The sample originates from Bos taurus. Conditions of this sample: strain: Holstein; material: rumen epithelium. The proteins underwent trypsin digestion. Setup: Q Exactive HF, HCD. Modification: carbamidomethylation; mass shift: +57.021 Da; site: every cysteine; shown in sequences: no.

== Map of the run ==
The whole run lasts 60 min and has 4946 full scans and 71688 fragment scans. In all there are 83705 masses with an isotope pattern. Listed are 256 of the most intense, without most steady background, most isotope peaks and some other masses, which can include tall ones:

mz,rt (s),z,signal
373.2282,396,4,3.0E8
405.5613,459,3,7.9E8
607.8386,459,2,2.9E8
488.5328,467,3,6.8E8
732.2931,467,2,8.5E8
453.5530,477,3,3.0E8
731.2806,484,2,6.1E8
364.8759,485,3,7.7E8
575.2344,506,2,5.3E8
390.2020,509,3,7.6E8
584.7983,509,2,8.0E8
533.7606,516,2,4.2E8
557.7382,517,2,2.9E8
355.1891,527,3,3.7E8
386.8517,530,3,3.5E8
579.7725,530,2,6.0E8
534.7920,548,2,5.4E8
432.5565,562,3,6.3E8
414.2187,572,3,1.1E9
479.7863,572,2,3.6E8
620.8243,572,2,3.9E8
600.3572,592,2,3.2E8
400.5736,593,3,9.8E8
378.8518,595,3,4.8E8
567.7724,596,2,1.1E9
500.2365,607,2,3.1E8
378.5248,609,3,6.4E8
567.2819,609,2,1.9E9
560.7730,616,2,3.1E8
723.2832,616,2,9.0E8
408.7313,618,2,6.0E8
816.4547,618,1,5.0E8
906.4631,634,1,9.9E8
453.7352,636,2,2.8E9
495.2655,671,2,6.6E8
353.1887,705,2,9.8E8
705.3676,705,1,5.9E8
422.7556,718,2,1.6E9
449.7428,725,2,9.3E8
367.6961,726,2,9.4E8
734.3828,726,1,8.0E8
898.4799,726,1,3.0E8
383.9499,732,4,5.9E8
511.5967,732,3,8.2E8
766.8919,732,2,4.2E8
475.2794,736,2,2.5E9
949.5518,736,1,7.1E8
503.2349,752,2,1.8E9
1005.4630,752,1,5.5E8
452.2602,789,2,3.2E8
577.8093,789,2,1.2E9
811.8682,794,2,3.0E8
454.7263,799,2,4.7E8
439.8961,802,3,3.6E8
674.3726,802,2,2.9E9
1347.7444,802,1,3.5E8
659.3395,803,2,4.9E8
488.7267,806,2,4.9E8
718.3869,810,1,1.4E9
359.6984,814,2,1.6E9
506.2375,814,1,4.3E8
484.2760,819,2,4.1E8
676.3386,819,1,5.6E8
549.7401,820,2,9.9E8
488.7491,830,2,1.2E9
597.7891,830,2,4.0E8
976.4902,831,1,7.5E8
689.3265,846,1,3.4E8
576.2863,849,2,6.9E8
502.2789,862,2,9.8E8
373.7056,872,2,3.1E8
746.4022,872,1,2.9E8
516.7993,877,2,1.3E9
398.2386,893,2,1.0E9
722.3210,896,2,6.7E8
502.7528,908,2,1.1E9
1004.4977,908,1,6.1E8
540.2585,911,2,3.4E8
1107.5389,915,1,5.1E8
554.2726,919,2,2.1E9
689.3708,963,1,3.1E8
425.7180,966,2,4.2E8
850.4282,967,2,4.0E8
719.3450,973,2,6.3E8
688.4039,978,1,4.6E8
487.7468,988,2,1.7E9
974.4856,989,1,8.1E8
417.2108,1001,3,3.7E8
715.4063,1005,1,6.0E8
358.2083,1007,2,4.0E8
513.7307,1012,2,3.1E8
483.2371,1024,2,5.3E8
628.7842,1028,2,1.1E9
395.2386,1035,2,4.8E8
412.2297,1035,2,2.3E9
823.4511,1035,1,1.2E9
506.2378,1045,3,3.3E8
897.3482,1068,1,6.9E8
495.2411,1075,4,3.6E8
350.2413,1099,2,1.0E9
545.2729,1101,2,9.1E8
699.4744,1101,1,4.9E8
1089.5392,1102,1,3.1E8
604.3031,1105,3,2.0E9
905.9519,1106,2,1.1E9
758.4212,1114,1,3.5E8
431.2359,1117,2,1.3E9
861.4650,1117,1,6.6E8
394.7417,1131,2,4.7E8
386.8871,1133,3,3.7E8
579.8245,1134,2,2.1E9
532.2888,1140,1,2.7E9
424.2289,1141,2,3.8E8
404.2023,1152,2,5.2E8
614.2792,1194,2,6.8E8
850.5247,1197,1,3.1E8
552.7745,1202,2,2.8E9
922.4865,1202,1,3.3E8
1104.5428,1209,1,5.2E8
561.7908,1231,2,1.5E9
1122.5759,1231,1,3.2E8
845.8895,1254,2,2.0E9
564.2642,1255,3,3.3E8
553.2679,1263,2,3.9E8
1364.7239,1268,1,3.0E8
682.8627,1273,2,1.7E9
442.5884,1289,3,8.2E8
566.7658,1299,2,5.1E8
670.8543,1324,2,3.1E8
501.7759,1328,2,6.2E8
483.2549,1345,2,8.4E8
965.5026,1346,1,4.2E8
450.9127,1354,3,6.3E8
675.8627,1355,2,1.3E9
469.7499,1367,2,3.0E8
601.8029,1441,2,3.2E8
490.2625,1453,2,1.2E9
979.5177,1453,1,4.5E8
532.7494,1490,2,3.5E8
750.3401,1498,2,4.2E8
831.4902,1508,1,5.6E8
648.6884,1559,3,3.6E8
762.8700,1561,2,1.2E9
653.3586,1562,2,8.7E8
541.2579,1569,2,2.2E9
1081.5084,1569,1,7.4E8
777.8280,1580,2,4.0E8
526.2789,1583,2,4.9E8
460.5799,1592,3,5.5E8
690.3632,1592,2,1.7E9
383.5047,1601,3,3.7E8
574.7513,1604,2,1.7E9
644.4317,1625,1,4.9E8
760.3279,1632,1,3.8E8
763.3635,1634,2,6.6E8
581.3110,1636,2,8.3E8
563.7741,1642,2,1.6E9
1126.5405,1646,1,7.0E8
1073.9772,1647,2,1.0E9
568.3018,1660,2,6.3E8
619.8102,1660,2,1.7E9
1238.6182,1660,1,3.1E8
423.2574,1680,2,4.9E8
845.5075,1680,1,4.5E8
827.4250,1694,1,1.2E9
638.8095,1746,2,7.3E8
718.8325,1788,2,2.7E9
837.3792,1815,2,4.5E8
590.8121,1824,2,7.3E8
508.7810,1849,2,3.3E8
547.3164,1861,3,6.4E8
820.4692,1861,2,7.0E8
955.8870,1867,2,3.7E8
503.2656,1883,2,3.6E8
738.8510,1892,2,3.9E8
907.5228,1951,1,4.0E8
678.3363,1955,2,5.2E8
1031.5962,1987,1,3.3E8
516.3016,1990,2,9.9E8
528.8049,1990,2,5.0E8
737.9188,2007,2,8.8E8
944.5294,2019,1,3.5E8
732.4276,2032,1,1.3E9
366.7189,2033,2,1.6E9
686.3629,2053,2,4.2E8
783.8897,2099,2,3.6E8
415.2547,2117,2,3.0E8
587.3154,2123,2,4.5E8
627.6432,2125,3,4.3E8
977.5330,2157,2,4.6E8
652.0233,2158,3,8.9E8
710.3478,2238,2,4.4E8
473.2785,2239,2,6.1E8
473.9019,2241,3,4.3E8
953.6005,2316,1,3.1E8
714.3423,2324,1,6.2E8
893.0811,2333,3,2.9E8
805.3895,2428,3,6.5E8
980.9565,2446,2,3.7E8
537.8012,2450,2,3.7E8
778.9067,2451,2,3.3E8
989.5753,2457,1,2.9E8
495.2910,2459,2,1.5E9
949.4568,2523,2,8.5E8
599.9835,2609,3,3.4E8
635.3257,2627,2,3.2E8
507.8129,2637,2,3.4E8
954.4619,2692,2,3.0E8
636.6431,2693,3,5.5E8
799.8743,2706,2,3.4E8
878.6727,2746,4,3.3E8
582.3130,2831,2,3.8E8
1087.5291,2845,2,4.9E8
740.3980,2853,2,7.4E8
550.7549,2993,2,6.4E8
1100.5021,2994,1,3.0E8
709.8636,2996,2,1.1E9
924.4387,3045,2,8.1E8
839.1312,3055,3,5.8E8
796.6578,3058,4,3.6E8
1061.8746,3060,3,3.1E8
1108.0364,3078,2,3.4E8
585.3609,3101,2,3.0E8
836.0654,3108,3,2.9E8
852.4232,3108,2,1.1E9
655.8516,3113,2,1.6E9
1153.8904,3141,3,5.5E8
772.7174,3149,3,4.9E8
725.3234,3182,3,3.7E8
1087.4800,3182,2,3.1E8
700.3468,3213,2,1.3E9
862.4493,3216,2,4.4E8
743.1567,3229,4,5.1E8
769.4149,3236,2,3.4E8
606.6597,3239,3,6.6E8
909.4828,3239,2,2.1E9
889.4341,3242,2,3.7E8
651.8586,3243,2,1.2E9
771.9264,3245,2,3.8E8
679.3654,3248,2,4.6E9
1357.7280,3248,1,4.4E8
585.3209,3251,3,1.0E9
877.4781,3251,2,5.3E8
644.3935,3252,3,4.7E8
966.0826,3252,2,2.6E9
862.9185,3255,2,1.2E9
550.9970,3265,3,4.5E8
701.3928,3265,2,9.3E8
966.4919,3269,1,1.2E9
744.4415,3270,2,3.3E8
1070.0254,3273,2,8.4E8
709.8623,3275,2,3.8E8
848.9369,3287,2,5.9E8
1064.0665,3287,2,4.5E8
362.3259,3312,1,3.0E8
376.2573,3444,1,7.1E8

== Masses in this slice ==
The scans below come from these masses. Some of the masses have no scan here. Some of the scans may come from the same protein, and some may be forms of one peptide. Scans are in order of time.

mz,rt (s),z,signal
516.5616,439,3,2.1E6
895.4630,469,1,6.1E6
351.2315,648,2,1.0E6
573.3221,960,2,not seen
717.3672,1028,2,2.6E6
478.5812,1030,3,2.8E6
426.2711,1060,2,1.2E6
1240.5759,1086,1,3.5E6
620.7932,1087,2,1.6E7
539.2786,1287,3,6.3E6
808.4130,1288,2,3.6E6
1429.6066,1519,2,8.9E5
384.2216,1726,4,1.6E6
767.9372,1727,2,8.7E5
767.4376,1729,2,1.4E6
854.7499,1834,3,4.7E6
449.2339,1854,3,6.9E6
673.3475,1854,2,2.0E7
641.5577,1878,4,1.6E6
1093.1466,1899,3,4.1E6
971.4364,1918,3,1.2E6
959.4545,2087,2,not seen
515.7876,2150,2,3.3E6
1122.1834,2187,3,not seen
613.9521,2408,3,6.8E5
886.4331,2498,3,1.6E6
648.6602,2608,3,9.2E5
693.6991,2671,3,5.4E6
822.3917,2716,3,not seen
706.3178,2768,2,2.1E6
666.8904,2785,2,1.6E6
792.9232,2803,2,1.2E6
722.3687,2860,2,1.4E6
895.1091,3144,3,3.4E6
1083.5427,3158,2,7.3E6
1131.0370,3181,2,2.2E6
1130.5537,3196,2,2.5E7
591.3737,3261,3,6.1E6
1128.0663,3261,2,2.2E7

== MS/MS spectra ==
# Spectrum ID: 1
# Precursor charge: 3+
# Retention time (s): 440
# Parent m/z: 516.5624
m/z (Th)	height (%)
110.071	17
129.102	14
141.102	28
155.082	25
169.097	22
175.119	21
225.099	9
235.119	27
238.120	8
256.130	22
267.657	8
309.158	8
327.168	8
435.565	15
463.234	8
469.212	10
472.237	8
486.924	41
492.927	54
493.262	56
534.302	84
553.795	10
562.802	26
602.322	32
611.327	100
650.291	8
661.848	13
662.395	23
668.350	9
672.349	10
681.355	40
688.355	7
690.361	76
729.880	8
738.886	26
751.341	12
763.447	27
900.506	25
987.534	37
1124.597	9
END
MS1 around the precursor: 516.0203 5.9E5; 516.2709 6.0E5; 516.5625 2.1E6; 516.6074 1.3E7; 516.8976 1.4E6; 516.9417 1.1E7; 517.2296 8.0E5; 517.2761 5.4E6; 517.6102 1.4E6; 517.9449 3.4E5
Assignment: CKEGGQHTLDSCR
Estimated confidence: 0.90
Other candidates: none found
Labelled peaks: imm(H) at 110.071, y1 at 175.119, y5 at 650.291, y6 at 751.341

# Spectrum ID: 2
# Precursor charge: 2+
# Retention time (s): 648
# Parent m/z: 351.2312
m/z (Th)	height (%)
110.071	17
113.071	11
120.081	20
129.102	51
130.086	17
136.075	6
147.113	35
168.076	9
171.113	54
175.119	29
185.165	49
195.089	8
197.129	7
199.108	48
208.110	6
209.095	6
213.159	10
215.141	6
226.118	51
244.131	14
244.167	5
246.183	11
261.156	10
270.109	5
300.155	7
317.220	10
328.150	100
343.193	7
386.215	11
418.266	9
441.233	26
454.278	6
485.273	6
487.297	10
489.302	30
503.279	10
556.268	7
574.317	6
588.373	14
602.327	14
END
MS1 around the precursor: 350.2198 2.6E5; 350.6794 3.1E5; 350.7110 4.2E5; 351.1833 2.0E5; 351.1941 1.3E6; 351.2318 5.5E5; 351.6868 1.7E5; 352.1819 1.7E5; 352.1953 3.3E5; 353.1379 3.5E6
Assignment: LVATAVK
Estimated confidence: 0.99
Other candidates: none found
Labelled peaks: y1-H2O at 129.102, y1-NH3 at 130.086, y1 at 147.113, a2 at 185.165, b2 at 213.159, internal ATA-H2O at 226.118, internal ATA at 244.131, y2 at 246.183, y3 at 317.220, y4 at 418.266, y5 at 489.302, y6 at 588.373

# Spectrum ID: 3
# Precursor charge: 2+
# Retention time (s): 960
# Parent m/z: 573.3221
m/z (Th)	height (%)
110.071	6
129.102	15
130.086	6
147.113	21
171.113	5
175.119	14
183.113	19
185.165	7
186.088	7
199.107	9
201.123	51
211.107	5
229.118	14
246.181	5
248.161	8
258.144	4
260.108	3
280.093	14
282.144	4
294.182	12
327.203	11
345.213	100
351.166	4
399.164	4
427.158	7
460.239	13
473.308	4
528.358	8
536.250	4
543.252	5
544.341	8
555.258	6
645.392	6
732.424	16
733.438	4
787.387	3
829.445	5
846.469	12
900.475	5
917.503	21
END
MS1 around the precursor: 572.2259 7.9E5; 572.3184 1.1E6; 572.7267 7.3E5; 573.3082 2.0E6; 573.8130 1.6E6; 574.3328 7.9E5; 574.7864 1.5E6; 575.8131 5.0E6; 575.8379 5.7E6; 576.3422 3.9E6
Assignment: QVAELDVKSR as its M+1 isotope
Estimated confidence: 0.75
Other candidates: another sequence or form [0.25]
Labelled peaks: y1 at 175.119, b2-NH3 at 211.107, b3-NH3 at 282.144, y7-NH3 at 829.445, y7 at 846.469, y8-NH3 at 900.475, y8 at 917.503

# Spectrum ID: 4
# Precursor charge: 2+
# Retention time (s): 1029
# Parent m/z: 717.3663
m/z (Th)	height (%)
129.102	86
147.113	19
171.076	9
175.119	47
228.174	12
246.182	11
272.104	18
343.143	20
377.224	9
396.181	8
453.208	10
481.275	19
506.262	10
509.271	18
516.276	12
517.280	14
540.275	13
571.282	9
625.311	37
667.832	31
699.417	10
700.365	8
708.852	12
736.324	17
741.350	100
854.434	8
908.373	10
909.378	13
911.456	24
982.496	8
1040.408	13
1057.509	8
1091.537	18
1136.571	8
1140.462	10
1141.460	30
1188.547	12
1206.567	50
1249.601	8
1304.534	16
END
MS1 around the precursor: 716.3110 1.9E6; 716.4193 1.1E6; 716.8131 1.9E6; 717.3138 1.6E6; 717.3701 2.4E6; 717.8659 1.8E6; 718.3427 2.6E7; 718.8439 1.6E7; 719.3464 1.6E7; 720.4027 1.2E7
Assignment: VKN(deam)GGQETIEMVK
Estimated confidence: 0.99
Other candidates: none found
Labelled peaks: y1-H2O at 129.102, y1 at 147.113, b2 at 228.174, y2 at 246.182, y3 at 377.224, y4 at 506.262, y12 2+ at 667.832, prec-NH3 2+ at 708.852, b9-NH3 at 911.456, b10 at 1057.509, y10 at 1091.537, b11 at 1188.547, y11 at 1206.567

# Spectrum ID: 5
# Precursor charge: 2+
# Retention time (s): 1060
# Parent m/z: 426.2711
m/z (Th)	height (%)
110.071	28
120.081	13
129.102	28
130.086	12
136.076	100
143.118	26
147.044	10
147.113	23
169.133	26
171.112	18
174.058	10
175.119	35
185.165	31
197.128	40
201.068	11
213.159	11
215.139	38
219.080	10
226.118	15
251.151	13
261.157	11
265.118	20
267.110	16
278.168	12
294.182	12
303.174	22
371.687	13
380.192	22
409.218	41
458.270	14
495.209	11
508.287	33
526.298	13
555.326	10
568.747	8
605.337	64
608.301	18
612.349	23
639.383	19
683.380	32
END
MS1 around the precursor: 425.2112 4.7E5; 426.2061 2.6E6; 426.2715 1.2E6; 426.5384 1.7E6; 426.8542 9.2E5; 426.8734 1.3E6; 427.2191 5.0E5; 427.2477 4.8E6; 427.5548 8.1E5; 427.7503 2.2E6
Assignment: LVLHELK
Estimated confidence: 0.90
Other candidates: none found
Labelled peaks: imm(H) at 110.071, y1-H2O at 129.102, y1-NH3 at 130.086, y1 at 147.113, a2 at 185.165, b2 at 213.159, y4-H2O at 508.287, y4 at 526.298, y5 at 639.383

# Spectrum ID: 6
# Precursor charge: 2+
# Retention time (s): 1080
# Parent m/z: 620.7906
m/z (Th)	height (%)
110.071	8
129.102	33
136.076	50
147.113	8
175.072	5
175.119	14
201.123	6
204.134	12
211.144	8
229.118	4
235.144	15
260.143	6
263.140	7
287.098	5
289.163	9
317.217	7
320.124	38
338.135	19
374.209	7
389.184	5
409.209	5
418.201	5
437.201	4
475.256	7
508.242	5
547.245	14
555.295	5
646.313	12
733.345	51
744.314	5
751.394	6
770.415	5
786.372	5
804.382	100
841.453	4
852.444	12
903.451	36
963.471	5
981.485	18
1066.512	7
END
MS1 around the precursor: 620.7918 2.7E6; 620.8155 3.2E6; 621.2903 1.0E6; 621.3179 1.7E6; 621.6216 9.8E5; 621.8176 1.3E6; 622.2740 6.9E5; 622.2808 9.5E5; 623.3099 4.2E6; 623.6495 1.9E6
Assignment: SSYVASVEENR
Estimated confidence: 0.99
Other candidates: none found
Labelled peaks: imm(Y) at 136.076, b2 at 175.072, y1 at 175.119, internal VE-CO at 201.123, internal VE at 229.118, internal YV-CO at 235.144, internal YV at 263.140, y2 at 289.163, b3-H2O at 320.124, b3 at 338.135, a4 at 409.209, y3 at 418.201, b4 at 437.201, b5 at 508.242, y4 at 547.245, y5 at 646.313, y6 at 733.345, y7-H2O at 786.372, y7 at 804.382, y8 at 903.451, y9 at 1066.512
Likely also present: MKETAEAYLGK, 2+, precursor 620.82. Ions: y1 at 147.113, y2 at 204.134, b2 at 260.143, y3 at 317.217, b3 at 389.184, y7 at 751.394, y8 at 852.444, y9 at 981.485

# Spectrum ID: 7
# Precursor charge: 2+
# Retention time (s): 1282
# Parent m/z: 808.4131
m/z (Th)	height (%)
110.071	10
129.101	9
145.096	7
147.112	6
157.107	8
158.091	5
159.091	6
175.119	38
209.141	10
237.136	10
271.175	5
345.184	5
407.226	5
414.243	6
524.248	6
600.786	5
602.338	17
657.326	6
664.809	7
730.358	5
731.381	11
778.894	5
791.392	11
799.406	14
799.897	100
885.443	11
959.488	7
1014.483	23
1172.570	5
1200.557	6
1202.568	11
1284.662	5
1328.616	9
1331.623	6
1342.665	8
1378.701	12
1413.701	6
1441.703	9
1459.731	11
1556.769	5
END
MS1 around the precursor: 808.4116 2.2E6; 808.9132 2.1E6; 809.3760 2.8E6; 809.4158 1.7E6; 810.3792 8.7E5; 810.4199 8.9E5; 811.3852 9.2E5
Assignment: RKENEVEEWQLR
Estimated confidence: 0.99
Other candidates: none found
Labelled peaks: y1-H2O at 157.107, y1-NH3 at 158.091, imm(W) at 159.091, y1 at 175.119, y2-NH3 at 271.175, b3 at 414.243, b9 2+ at 600.786, y4 at 602.338, b5 at 657.326, b10 2+ at 664.809, y11 2+ at 730.358, y5 at 731.381, prec-H2O 2+ at 799.406, prec-NH3 2+ at 799.897, b7 at 885.443, y7 at 959.488, b8 at 1014.483, a9 at 1172.570, b9 at 1200.557, y9 at 1202.568, b10 at 1328.616, y10 at 1331.623, a11 at 1413.701, b11 at 1441.703, y11 at 1459.731

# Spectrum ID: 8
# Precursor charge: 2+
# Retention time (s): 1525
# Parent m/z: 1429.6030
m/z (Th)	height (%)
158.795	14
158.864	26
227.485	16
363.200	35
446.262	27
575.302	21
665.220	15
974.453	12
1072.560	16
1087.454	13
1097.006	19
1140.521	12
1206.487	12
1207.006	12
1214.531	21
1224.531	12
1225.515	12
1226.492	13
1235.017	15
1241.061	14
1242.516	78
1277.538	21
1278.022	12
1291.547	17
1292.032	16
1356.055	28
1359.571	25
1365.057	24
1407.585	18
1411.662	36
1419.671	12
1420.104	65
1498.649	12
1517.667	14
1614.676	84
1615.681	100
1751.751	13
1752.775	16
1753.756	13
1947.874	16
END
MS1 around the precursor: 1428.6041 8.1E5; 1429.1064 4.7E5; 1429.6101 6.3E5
Assignment: SCESNSPFPVHPGTPECCTHEGLEK as its M+2 isotope
Estimated confidence: 0.90
Other candidates: none found
Labelled peaks: y4 at 446.262, y5 at 575.302, b6 at 665.220, b10-H2O at 1087.454, a11 at 1214.531, b11 at 1242.516, y11 at 1359.571, prec-NH3 2+ at 1420.104, y14 at 1614.676, y14 iso1 at 1615.681, y15 at 1751.751, y17 at 1947.874

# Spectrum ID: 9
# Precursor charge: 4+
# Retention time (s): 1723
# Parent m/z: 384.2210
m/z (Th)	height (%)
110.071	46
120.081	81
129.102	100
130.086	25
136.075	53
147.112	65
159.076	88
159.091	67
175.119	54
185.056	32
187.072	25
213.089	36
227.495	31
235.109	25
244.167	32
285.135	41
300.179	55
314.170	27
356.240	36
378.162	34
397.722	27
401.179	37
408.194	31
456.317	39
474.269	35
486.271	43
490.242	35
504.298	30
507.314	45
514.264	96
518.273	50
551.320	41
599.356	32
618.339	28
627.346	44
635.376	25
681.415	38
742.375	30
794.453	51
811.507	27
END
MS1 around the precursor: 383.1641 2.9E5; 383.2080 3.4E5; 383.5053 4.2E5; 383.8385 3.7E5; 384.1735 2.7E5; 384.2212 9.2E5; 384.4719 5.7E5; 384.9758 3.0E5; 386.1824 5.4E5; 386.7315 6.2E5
Assignment: LDRELIDKYQLK
Estimated confidence: 0.99
Other candidates: none found
Labelled peaks: y1-H2O at 129.102, y1-NH3 at 130.086, imm(Y) at 136.075, y1 at 147.112, y6 2+ at 397.722, internal DRE at 401.179, y11 3+ at 474.269, a4 at 486.271, b4 at 514.264, y4 at 551.320, a5 at 599.356, b5 at 627.346, y6 at 794.453

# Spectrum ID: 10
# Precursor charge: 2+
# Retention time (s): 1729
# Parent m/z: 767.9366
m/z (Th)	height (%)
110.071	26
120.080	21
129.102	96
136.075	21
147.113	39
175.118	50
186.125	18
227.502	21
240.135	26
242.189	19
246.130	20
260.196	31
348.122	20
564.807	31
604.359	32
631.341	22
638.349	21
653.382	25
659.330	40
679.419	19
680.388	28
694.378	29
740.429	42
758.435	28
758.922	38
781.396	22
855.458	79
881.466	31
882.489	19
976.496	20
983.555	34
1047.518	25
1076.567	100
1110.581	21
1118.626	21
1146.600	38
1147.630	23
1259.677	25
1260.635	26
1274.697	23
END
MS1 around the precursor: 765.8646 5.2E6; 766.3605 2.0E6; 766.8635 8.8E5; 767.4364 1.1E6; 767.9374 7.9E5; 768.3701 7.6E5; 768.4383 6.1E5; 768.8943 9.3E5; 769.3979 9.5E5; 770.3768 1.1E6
Assignment: LDRELIDKYQLK as its M+1 isotope
Estimated confidence: 0.99
Other candidates: none found
Labelled peaks: y1-H2O at 129.102, imm(Y) at 136.075, y1 at 147.113, y2 at 260.196, b9-H2O 2+ at 564.807, y10 2+ at 653.382, y5 at 679.419, b11 2+ at 694.378, b6 at 740.429, prec-H2O 2+ at 758.435, prec-NH3 2+ at 758.922, b7 at 855.458, b8 at 983.555, a9 at 1118.626, b9 at 1146.600, b10 at 1274.697

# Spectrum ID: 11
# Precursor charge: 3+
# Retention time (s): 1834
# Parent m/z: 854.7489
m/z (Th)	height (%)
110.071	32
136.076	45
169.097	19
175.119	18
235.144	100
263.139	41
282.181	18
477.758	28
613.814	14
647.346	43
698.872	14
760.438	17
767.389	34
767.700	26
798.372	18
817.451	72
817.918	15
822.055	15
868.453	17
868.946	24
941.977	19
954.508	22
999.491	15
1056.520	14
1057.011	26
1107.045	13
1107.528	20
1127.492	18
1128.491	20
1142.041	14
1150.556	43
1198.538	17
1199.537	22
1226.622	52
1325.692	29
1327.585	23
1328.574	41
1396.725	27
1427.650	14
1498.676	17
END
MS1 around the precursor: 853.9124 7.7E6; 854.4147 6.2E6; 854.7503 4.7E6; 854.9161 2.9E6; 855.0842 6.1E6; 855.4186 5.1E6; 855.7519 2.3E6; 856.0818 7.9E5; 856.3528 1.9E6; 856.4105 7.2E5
Assignment: VYSTNDFTTHAVGGSAHGIGGTLGSR
Estimated confidence: 0.99
Other candidates: none found
Labelled peaks: imm(H) at 110.071, imm(Y) at 136.076, y1 at 175.119, a2 at 235.144, b2 at 263.139, y10 2+ at 477.758, y14 2+ at 613.814, y7 at 647.346, y16 2+ at 698.872, y8 at 760.438, y17 2+ at 767.389, y9 at 817.451, y18 2+ at 817.918, y19 2+ at 868.453, y20 2+ at 941.977, y10 at 954.508, y21 2+ at 999.491, y22 2+ at 1056.520, y23 2+ at 1107.045, b24-H2O 2+ at 1142.041, y24 2+ at 1150.556, y14 at 1226.622, y15 at 1325.692, y16 at 1396.725

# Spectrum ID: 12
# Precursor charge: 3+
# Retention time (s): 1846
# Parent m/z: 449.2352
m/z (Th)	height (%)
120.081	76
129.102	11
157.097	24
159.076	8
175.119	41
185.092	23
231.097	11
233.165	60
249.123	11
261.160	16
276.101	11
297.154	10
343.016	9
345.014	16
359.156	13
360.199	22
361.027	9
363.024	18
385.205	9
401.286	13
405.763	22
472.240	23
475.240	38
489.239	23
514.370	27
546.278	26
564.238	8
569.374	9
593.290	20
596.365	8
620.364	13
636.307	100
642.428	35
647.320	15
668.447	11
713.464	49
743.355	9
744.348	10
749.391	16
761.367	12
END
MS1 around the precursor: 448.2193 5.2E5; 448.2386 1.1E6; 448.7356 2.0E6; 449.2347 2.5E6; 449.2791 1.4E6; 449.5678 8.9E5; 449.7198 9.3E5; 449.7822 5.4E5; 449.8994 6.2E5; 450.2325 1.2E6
Assignment: DKDLINTANWR
Estimated confidence: 0.99
Other candidates: none found
Labelled peaks: y1 at 175.119, b3 at 359.156, b4 at 472.240, y3 at 475.240, y4 at 546.278, y5 at 647.320, y6-H2O at 743.355, y6-NH3 at 744.348, y6 at 761.367
Likely also present: SPAQILLR, 2+, precursor 449.28. Ions: b2 at 185.092, y3 at 401.286, y4 at 514.370, y5 at 642.428, y6 at 713.464

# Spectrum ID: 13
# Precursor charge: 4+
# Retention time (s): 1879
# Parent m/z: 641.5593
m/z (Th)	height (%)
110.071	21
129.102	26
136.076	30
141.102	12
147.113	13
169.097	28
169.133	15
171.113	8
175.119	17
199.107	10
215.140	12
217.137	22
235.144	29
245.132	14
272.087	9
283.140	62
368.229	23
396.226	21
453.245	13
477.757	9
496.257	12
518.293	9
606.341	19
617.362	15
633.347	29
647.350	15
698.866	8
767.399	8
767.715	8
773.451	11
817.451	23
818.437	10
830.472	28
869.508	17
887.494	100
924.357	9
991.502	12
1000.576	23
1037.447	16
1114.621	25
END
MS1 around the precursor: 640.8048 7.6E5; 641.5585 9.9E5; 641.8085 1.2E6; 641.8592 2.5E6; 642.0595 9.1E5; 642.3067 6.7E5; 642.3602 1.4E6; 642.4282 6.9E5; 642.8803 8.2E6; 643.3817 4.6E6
Relative to scan 11, the neutral mass is about 0.98 Da heavier. The peaks in common include that scan's y1, y7, y9, y10 2+, y16 2+ and y17 2+.
Assignment: VYSTN(deam)DFTTHAVGGSAHGIGGTLGSR
Estimated confidence: 0.65
Other candidates: VYSTNDFTTHAVGGSAHGIGGTLGSR as its M+1 isotope [0.15]; another sequence or form [0.20]
Labelled peaks, taking the likeliest candidate: imm(H) at 110.071, imm(Y) at 136.076, y1 at 175.119, a2 at 235.144, b2-H2O at 245.132, y10 2+ at 477.757, y7 at 647.350, y16 2+ at 698.866, y17 2+ at 767.399, y24 3+ at 767.715, y9 at 817.451

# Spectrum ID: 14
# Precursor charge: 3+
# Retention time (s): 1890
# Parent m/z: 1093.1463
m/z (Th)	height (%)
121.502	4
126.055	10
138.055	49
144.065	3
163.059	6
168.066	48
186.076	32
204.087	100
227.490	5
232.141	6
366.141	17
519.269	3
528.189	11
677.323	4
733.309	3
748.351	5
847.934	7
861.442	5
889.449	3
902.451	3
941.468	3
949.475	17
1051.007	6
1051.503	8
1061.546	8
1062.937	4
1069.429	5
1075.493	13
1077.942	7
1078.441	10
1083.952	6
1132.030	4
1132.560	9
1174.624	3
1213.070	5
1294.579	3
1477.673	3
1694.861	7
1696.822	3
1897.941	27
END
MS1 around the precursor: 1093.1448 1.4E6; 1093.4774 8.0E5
Assignment: SGVYN(HexNAc3Hex6)ISIIASDKDGR as its M+1 isotope
Estimated confidence: 0.90
Other candidates: none found
Labelled peaks: ox HexNAc fragment at 138.055, ox HexNAc fragment at 144.065, ox HexNAc-2H2O at 168.066, ox HexNAc-H2O at 186.076, ox HexNAc at 204.087, y2 at 232.141, ox HexHexNAc at 366.141, ox Hex2HexNAc at 528.189, y6 at 677.323, y7 at 748.351, Y0 2+ at 847.934, y8 at 861.442, Y1 2+ at 949.475, Y2 2+ at 1051.007, Y2 2+ iso1 at 1051.503, y10 at 1061.546, Y3 2+ at 1132.030, y11 at 1174.624, Y4 2+ at 1213.070, Y0 at 1694.861, Y1 at 1897.941

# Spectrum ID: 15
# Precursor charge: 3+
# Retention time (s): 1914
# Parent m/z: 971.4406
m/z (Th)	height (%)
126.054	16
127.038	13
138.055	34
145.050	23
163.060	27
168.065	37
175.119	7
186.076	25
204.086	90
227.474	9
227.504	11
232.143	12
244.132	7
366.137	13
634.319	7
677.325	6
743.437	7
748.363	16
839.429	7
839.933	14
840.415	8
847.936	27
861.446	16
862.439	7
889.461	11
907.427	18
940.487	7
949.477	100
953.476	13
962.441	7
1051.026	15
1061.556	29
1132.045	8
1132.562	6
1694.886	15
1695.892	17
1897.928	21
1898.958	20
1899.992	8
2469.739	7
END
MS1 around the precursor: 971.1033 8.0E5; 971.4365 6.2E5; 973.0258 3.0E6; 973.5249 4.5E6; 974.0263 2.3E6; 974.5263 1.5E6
Assignment: SGVYN(HexNAc2Hex5)ISIIASDKDGR as its M+1 isotope
Estimated confidence: 0.90
Other candidates: none found
Labelled peaks: ox HexNAc fragment at 138.055, ox HexNAc-2H2O at 168.065, y1 at 175.119, ox HexNAc-H2O at 186.076, ox HexNAc at 204.086, y2 at 232.143, b3 at 244.132, ox HexHexNAc at 366.137, b6 at 634.319, y6 at 677.325, y7 at 748.363, Y0 2+ at 847.936, y8 at 861.446, Y1 2+ at 949.477, Y2 2+ at 1051.026, y10 at 1061.556, Y3 2+ at 1132.045, Y0 at 1694.886, Y0 iso1 at 1695.892, Y1 at 1897.928

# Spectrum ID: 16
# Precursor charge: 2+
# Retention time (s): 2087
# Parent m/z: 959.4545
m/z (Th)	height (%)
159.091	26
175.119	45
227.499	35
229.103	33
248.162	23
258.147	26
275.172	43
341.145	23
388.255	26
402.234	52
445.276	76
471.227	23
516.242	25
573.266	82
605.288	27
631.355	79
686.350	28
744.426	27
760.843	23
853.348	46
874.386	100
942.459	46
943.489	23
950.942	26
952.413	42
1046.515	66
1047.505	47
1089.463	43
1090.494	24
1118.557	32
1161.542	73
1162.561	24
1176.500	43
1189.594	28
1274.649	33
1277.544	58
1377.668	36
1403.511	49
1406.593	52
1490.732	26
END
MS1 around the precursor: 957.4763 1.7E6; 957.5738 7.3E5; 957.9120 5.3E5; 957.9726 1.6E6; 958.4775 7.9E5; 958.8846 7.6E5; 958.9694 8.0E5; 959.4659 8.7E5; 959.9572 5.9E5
Assignment: VAPMLETSHVFCCPNR
Estimated confidence: 0.90
Other candidates: none found
Labelled peaks: y1 at 175.119, internal PMLE at 471.227, y6 at 853.348, y14 2+ at 874.386, prec-NH3 2+ at 950.942, y7 at 952.413, y8 at 1089.463, y9 at 1176.500, y10 at 1277.544, y11 at 1406.593

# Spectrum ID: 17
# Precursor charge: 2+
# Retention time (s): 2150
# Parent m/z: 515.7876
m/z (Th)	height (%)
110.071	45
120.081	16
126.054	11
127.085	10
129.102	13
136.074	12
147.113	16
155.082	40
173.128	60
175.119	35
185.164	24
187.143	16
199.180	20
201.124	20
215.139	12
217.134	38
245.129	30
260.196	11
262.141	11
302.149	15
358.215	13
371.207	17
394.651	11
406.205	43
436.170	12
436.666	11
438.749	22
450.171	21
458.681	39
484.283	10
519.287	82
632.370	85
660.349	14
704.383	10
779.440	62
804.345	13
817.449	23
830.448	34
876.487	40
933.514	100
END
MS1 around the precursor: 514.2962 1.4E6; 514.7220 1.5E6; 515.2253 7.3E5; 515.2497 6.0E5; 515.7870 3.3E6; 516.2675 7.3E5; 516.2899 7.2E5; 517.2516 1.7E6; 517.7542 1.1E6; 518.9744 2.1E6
Assignment: PGPFLLSGSR
Estimated confidence: 0.99
Other candidates: none found
Labelled peaks: imm(F) at 120.081, a2 at 127.085, b2 at 155.082, internal LS-CO at 173.128, y1 at 175.119, internal LS at 201.124, internal PF-CO at 217.134, internal PF at 245.129, y3-NH3 at 302.149, y4 at 406.205, y8 2+ at 438.749, y5 at 519.287, y6 at 632.370, y7 at 779.440, y8 at 876.487, y9 at 933.514

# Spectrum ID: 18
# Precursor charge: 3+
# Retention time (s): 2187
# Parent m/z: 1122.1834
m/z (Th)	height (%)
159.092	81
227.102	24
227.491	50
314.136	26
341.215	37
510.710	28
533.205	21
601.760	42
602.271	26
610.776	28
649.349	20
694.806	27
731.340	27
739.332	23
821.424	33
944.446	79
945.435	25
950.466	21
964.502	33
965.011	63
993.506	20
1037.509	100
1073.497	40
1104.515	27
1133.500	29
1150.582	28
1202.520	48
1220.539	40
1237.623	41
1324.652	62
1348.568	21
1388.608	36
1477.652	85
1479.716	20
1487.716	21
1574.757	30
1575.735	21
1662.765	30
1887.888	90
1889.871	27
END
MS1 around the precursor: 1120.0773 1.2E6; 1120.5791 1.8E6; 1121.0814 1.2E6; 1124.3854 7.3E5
Assignment: EHEHVVECISWAPESSYSSISEATGSETKK
Estimated confidence: 0.98
Other candidates: none found
Labelled peaks: imm(W) at 159.092, internal PE at 227.102, internal PES at 314.136, b8 2+ at 510.710, b4 at 533.205, b10-H2O 2+ at 601.760, b10 2+ at 610.776, y6 at 649.349, b11-H2O 2+ at 694.806, b6 at 731.340, b12 2+ at 739.332, y8 at 821.424, y18 2+ at 944.446, y9 at 950.466, y10 at 1037.509, b9 at 1133.500, y11 at 1150.582, b10-H2O at 1202.520, b10 at 1220.539, y12 at 1237.623, y13 at 1324.652, b11-H2O at 1388.608, b12 at 1477.652, y14 at 1487.716, y15 at 1574.757, y18 at 1887.888

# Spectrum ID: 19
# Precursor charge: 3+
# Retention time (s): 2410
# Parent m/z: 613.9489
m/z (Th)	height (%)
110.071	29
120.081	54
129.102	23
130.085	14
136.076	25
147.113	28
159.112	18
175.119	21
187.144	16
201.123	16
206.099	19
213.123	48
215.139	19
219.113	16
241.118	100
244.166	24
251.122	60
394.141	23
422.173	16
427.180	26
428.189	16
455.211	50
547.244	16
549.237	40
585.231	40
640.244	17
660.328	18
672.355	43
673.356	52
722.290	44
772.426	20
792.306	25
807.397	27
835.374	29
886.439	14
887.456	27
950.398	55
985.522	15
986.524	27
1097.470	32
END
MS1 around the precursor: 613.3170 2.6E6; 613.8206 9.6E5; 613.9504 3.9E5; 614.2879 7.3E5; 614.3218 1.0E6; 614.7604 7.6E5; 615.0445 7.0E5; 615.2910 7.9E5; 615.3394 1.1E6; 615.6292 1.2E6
Assignment: HHGDVMDLQFLDQER
Estimated confidence: 0.90
Other candidates: none found
Labelled peaks: imm(H) at 110.071, imm(F) at 120.081, y1 at 175.119, y4 at 547.244, y5 at 660.328, b7 at 792.306, y6 at 807.397

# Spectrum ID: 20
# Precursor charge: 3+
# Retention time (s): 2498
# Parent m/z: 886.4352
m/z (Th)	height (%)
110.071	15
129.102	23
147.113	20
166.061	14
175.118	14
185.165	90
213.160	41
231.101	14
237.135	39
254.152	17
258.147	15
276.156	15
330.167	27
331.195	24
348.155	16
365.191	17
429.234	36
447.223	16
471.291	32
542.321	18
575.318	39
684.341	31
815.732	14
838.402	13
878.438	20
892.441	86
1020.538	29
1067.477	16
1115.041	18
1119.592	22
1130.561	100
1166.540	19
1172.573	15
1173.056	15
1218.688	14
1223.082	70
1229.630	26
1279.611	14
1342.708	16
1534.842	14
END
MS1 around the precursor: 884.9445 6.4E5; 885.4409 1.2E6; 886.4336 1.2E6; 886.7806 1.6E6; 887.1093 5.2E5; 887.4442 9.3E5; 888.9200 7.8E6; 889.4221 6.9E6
Assignment: IVTDSQTNEGVLCVVKPLNYEEK, carrying a sodium ion in place of a proton (+21.982 Da) at an undetermined site
Estimated confidence: 0.90
Other candidates: none found
Labelled peaks: y1-H2O at 129.102, y1 at 147.113, a2 at 185.165, b2 at 213.160, y2-H2O at 258.147, y2 at 276.156, b4 at 429.234, y7 at 892.441, y8 at 1020.538, b10 at 1067.477, y19 2+ at 1115.041, y9 at 1119.592, b11 at 1166.540, y20 2+ at 1172.573, y10 at 1218.688, y21 2+ at 1223.082, b12 at 1279.611

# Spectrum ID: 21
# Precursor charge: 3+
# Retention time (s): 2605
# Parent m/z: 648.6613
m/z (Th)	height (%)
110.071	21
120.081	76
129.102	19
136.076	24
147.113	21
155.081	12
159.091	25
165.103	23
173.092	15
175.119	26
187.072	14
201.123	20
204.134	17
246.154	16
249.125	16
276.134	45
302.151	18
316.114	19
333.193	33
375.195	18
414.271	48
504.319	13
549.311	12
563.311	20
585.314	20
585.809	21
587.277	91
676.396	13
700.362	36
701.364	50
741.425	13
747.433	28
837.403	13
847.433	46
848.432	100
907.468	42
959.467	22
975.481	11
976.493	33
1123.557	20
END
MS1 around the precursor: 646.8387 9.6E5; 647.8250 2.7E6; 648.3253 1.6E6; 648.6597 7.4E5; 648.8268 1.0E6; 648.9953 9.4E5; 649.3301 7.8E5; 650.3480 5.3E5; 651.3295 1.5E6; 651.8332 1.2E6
Assignment: VAQHLCQMGQFMVPLGK
Estimated confidence: 0.90
Other candidates: none found
Labelled peaks: imm(H) at 110.071, imm(F) at 120.081, y1-H2O at 129.102, y1 at 147.113, y2 at 204.134, y4 at 414.271, b5 at 549.311, b7 at 837.403
Likely also present: ATFQFLPDEAR, 2+, precursor 647.83. Ions: b2 at 173.092, y1 at 175.119, y2 at 246.154, y3 at 375.195, y5 at 587.277, y6 at 700.362, y7 at 847.433

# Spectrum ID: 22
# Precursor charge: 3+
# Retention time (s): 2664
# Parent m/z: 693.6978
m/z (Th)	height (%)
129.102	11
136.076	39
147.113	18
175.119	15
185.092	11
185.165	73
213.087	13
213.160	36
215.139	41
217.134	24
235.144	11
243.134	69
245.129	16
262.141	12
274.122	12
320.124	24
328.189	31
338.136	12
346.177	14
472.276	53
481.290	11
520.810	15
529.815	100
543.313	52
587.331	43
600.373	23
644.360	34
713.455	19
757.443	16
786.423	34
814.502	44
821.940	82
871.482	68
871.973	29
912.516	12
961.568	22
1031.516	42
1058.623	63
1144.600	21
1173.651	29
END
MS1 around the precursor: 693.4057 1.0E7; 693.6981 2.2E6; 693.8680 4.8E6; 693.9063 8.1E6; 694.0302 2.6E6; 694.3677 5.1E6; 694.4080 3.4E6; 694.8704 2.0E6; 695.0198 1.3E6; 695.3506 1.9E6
Assignment: SSYVASVEENRIDVEILR
Estimated confidence: 0.60
Other candidates: another sequence or form [0.40]
Labelled peaks: imm(Y) at 136.076, y1 at 175.119, b3-H2O at 320.124, internal IDV at 328.189, b3 at 338.136, y13 2+ at 786.423, y14 2+ at 821.940, y15 2+ at 871.482
Likely also present: LEICNLTPDALK, 2+, precursor 693.87. Ions: y1 at 147.113, b2 at 243.134, y5 at 543.313, y6 at 644.360, y7 at 757.443, y9 at 1031.516, y10 at 1144.600

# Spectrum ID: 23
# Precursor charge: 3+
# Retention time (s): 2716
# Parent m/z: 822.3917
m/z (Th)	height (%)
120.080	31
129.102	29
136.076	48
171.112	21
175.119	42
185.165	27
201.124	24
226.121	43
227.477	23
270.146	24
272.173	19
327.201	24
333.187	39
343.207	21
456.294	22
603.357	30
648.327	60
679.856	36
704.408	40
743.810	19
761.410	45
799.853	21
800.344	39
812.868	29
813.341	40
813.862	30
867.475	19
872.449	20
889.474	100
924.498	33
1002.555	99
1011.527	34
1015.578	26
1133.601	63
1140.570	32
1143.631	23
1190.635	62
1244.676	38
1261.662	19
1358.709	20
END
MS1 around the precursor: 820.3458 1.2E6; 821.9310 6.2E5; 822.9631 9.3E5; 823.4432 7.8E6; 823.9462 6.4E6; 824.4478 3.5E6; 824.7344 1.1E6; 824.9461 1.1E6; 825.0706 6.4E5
Assignment: YSETLKPDNFEESGYTFIAPR as its M+1 isotope
Estimated confidence: 0.60
Other candidates: YSETLKPDN(deam)FEESGYTFIAPR [0.25]; another sequence or form [0.15]
Labelled peaks, taking the likeliest candidate: imm(F) at 120.080, imm(Y) at 136.076, y1 at 175.119, y2 at 272.173, y3 at 343.207, y4 at 456.294, y5 at 603.357, y6 at 704.408, y7 at 867.475, y8 at 924.498, y9 at 1011.527, y10 at 1140.570

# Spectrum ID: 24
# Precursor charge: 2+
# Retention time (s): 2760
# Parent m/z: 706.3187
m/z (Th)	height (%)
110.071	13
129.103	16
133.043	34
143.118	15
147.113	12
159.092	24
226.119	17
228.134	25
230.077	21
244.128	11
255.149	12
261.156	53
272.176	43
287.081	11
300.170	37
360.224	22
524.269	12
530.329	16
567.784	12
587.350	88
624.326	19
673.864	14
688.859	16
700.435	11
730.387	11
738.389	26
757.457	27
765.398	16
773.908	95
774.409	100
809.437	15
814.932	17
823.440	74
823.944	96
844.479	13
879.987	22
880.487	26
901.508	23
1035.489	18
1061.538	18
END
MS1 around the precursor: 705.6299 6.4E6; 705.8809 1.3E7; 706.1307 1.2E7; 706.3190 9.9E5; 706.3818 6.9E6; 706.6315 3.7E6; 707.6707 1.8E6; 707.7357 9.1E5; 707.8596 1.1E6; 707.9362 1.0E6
Assignment: DNFPNFLGACEK
Estimated confidence: 0.90
Other candidates: none found
Labelled peaks: y1-H2O at 129.103, imm(C(cam)) at 133.043, y1 at 147.113, b2 at 230.077, y9 at 1035.489
Likely also present: WLLSHTEQRPQVAVICGSGLGGLVNK, 4+, precursor 705.63. Ions: y2 at 261.156, b2 at 300.170, y3 at 360.224, y5 at 530.329, y6 at 587.350, y7 at 700.435, b6 at 738.389, y8 at 757.457, y10 at 901.508, y11 at 1061.538

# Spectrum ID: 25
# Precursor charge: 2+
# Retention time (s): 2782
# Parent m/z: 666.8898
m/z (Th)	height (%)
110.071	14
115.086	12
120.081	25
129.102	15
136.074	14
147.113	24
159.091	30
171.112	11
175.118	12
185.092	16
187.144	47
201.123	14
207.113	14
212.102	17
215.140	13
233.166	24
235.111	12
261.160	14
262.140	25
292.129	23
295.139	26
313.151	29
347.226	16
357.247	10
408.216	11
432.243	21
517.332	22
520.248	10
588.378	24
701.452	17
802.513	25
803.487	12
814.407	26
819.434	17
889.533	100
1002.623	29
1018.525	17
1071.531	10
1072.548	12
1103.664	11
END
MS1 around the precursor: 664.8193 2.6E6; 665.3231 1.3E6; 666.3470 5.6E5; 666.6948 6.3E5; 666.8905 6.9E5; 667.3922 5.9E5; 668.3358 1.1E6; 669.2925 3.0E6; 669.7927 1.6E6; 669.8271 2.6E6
Assignment: AGTTISTLAGLSLK
Estimated confidence: 0.99
Other candidates: none found
Labelled peaks: y1-H2O at 129.102, y1 at 147.113, b3-H2O at 212.102, b4-H2O at 313.151, y3 at 347.226, y5 at 517.332, y6 at 588.378, y7 at 701.452, y8 at 802.513, y9 at 889.533, y10 at 1002.623, y11 at 1103.664

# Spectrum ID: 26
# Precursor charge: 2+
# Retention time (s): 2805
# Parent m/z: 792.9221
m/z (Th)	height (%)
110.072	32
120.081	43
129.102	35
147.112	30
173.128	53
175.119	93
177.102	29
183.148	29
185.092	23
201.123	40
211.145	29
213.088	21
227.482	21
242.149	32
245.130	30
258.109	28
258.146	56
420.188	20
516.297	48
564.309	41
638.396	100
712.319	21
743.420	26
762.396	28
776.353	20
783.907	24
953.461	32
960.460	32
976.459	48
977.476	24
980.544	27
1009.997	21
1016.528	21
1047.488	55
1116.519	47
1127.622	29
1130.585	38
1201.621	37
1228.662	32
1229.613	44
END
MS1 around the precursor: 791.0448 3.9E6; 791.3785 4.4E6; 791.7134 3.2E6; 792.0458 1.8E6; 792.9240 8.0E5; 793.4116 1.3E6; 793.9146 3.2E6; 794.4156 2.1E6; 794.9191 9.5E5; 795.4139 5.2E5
Assignment: QEVTFNLDPVPVAR
Estimated confidence: 0.90
Other candidates: none found
Labelled peaks: imm(F) at 120.081, y1 at 175.119, b2 at 258.109, y10 2+ at 564.309, y6 at 638.396, prec-H2O 2+ at 783.907, y9 at 980.544, y10 at 1127.622, y11 at 1228.662

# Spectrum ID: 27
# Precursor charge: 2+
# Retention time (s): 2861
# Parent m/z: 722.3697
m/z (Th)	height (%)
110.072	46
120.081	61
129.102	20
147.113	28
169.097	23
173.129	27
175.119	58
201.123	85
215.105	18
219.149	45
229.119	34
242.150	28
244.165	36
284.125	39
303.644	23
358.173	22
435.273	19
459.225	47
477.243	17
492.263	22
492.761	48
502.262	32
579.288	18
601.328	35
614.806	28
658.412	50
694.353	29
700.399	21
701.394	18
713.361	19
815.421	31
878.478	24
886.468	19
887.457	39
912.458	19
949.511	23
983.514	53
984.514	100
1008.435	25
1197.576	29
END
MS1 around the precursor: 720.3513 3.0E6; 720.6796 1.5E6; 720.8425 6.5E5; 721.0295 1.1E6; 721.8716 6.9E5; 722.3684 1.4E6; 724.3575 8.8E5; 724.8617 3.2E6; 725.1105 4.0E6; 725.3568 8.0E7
Assignment: VFGDIEYCSIIK
Estimated confidence: 0.90
Other candidates: none found
Labelled peaks: imm(F) at 120.081, y1-H2O at 129.102, y1 at 147.113, a2 at 219.149, prec-H2O 2+ at 713.361, y7 at 912.458, y10 at 1197.576

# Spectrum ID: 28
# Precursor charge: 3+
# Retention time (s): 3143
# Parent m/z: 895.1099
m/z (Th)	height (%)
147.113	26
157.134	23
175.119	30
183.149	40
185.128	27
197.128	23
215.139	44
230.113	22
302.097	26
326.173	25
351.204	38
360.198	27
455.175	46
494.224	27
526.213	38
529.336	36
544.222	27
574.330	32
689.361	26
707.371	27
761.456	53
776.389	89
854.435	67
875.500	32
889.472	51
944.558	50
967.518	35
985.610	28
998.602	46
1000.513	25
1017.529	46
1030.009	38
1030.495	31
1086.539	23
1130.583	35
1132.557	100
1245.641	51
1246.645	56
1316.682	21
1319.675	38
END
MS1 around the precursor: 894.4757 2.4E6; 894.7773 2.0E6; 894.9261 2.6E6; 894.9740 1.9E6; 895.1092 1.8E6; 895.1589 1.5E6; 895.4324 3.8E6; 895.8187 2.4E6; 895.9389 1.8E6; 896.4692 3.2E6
Assignment: EGPIDLGACN(deam)QDDWISAVRPVIEK
Estimated confidence: 0.45
Other candidates: EGPIDLGACNQ(deam)DDWISAVRPVIEK [0.05]; another sequence or form [0.50]
Labelled peaks, taking the likeliest candidate: y1 at 147.113, b5-H2O at 494.224, y9 at 998.602, y18 2+ at 1030.009, y19 2+ at 1086.539

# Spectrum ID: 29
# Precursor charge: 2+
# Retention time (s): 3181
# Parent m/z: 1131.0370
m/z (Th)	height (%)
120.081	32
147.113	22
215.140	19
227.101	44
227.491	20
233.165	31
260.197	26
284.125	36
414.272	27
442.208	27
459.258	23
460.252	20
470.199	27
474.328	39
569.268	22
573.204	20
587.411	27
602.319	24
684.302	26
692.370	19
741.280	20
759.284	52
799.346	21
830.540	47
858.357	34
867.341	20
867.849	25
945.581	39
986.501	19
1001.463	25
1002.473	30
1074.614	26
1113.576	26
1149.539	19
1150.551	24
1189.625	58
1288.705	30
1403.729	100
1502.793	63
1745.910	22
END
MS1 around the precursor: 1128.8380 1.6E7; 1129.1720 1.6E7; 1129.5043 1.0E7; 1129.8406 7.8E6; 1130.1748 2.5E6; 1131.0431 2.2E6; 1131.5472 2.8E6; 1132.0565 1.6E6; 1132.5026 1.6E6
Assignment: SSDPEGWVDVDEN(deam)SGVITILK
Estimated confidence: 0.98
Other candidates: none found
Labelled peaks: y1 at 147.113, internal IT at 215.140, internal PE at 227.101, y2 at 260.197, internal PEG at 284.125, y4 at 474.328, internal PEGWV at 569.268, b6 at 573.204, y5 at 587.411, internal PEGWVD at 684.302, b7-H2O at 741.280, b7 at 759.284, y8 at 830.540, b8 at 858.357, y18 2+ at 986.501, y10 at 1074.614, y11 at 1189.625, y12 at 1288.705, y13 at 1403.729, y14 at 1502.793, y16 at 1745.910

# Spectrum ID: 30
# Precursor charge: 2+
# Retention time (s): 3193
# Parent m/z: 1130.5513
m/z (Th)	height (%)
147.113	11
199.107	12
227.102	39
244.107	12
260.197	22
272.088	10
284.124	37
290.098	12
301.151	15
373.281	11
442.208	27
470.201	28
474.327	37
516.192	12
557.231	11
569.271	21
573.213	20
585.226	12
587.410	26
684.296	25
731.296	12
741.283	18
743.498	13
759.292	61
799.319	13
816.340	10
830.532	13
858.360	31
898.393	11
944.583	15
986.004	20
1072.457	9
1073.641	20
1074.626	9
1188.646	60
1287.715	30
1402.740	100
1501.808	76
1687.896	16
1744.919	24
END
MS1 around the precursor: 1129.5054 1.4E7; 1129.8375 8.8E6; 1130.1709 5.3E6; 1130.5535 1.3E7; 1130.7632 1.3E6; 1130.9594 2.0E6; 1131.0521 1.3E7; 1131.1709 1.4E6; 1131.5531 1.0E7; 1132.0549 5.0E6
Compared with scan 29, the neutral mass is about 0.97 Da lighter. Shared peaks include scan 29's b6, b7, b8, y1, y2, y4, y5 and y8. Shifted by that mass: scan 29's y11 to 1188.646, y12 to 1287.715, y13 to 1402.740, y14 to 1501.808, y16 to 1744.919.
Assignment: SSDPEGWVDVDENSGVITILK
Estimated confidence: 0.99
Other candidates: none found
Labelled peaks: y1 at 147.113, internal PE-CO at 199.107, internal PE at 227.102, internal GW at 244.107, y2 at 260.197, b3-H2O at 272.088, internal PEG at 284.124, b3 at 290.098, y3 at 373.281, internal PEGW at 470.201, y4 at 474.327, b5 at 516.192, internal PEGWV at 569.271, b6 at 573.213, y5 at 587.410, internal PEGWVD at 684.296, a7 at 731.296, b7-H2O at 741.283, y7 at 743.498, b7 at 759.292, y8 at 830.532, b8 at 858.360, y9 at 944.583, y18 2+ at 986.004, b10 at 1072.457, y11 at 1188.646, y12 at 1287.715, y13 at 1402.740, y14 at 1501.808, y15 at 1687.896, y16 at 1744.919

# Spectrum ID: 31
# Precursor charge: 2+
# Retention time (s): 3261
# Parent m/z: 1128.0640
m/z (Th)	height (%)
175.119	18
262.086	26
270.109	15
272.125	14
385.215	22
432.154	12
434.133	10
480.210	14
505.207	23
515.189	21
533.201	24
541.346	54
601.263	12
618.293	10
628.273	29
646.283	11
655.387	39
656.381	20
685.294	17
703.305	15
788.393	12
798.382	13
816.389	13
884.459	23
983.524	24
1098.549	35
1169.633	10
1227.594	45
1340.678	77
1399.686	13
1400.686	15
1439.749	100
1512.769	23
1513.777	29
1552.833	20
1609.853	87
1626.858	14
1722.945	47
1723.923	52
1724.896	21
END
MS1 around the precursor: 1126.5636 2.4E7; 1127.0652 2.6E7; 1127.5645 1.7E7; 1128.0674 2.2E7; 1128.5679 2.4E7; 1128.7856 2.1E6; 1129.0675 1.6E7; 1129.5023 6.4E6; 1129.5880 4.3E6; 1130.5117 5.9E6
Assignment: TCN(deam)GVLGIVLEDVNDNGPVIR
Estimated confidence: 0.95
Other candidates: none found
Labelled peaks: y1 at 175.119, b2 at 262.086, internal N(deam)GV at 272.125, internal CN(deam)GV at 432.154, b4 at 434.133, a5 at 505.207, b5-H2O at 515.189, b5 at 533.201, y5 at 541.346, a6 at 618.293, b6-H2O at 628.273, b6 at 646.283, y6 at 655.387, b7-H2O at 685.294, b7 at 703.305, a8 at 788.393, b8-H2O at 798.382, b8 at 816.389, y8 at 884.459, y9 at 983.524, y10 at 1098.549, y11 at 1227.594, y12 at 1340.678, y13 at 1439.749, y14 at 1552.833, y15 at 1609.853, y16 at 1722.945

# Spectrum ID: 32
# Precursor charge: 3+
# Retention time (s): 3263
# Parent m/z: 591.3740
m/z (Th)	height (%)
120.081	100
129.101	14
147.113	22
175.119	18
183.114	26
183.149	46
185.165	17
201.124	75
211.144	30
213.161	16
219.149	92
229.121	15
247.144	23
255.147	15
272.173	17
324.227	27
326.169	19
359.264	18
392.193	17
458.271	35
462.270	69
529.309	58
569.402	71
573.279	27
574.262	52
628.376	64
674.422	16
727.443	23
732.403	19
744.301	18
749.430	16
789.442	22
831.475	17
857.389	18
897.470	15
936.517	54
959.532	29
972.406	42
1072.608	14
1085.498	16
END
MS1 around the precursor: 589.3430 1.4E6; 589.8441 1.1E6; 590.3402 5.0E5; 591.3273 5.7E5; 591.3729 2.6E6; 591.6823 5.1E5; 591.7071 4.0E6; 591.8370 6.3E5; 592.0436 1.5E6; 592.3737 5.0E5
Assignment: EVLASHLVQLIPILVK
Estimated confidence: 0.90
Other candidates: none found
Labelled peaks: y1-H2O at 129.101, y1 at 147.113, a2 at 201.124, b2 at 229.121, internal LIP at 324.227, y3 at 359.264, y5 at 569.402, b7-H2O at 732.403, b8-H2O at 831.475, b9-H2O at 959.532, b10-H2O at 1072.608

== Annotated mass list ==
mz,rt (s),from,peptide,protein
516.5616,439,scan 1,CKEGGQHTLDSCR,DSC2
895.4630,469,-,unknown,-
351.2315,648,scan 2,LVATAVK,DHRS4
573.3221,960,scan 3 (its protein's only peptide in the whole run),QVAELDVKSR as its M+1 isotope (uncertain),"CRELD1, if the peptide is right (rests on one peptide)"
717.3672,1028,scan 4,VKN(deam)GGQETIEMVK,DSC2
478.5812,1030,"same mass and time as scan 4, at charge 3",VKN(deam)GGQETIEMVK,DSC2
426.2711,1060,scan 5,LVLHELK,AK3
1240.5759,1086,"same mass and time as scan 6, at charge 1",SSYVASVEENR,DSC2
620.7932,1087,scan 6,SSYVASVEENR,DSC2
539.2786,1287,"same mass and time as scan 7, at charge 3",RKENEVEEWQLR,EZR
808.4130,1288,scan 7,RKENEVEEWQLR,EZR
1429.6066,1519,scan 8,SCESNSPFPVHPGTPECCTHEGLEK as its M+2 isotope,GC
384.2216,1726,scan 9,LDRELIDKYQLK,DSC2
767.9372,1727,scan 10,LDRELIDKYQLK as its M+1 isotope,DSC2
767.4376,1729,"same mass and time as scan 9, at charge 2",LDRELIDKYQLK,DSC2
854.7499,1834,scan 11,VYSTNDFTTHAVGGSAHGIGGTLGSR,DSC2
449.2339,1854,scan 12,DKDLINTANWR,DSC2 (or a close relative)
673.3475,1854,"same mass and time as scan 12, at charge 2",DKDLINTANWR,DSC2 (or a close relative)
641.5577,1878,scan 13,VYSTN(deam)DFTTHAVGGSAHGIGGTLGSR (uncertain),"DSC2, if the peptide is right"
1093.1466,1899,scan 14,SGVYN(HexNAc3Hex6)ISIIASDKDGR as its M+1 isotope,DSC2
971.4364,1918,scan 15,SGVYN(HexNAc2Hex5)ISIIASDKDGR as its M+1 isotope,DSC2
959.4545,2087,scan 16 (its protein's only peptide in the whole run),VAPMLETSHVFCCPNR,ELP2 (rests on one peptide)
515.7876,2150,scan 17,PGPFLLSGSR,PAFAH1B1
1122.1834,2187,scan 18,EHEHVVECISWAPESSYSSISEATGSETKK,PAFAH1B1
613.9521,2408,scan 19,HHGDVMDLQFLDQER,NUP43
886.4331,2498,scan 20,"IVTDSQTNEGVLCVVKPLNYEEK plus a sodium ion in place of a proton (+21.982 Da), site not determined",DSC2
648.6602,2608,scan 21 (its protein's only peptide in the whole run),VAQHLCQMGQFMVPLGK,IFI35 (rests on one peptide)
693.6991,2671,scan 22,SSYVASVEENRIDVEILR (uncertain),"DSC2, if the peptide is right"
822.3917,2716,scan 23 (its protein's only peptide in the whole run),YSETLKPDNFEESGYTFIAPR as its M+1 isotope (uncertain),CACNA2D1 (rests on one peptide)
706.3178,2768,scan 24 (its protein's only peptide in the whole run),DNFPNFLGACEK,S100A7 (rests on one peptide)
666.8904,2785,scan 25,AGTTISTLAGLSLK,DCTN4
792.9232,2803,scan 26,QEVTFNLDPVPVAR,NECTIN2
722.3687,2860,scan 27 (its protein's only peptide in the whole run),VFGDIEYCSIIK,RBM45 (rests on one peptide)
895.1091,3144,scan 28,EGPIDLGACN(deam)QDDWISAVRPVIEK (only a guess),"UCHL5, if the peptide is right"
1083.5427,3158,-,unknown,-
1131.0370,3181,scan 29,SSDPEGWVDVDEN(deam)SGVITILK,a variant or close relative of DSC2
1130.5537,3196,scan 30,SSDPEGWVDVDENSGVITILK,a variant or close relative of DSC2
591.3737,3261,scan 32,EVLASHLVQLIPILVK,TNPO2
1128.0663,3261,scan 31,TCN(deam)GVLGIVLEDVNDNGPVIR,a variant or close relative of DSC2

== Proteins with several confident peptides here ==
- Scans 1, 4, 6, 9, 10, 11, 12, 14, 15, 20, 29, 30 and 31: 10 peptides of Desmocollin-2 (DSC2, P33545) or of its close relatives. Scans 13 and 22 may belong here too.
- Scans 17 and 18: 2 peptides of Platelet-activating factor acetylhydrolase IB subunit beta (PAFAH1B1, P43033). These scans cover residues 274-303 and 307-316 of its 410 residues.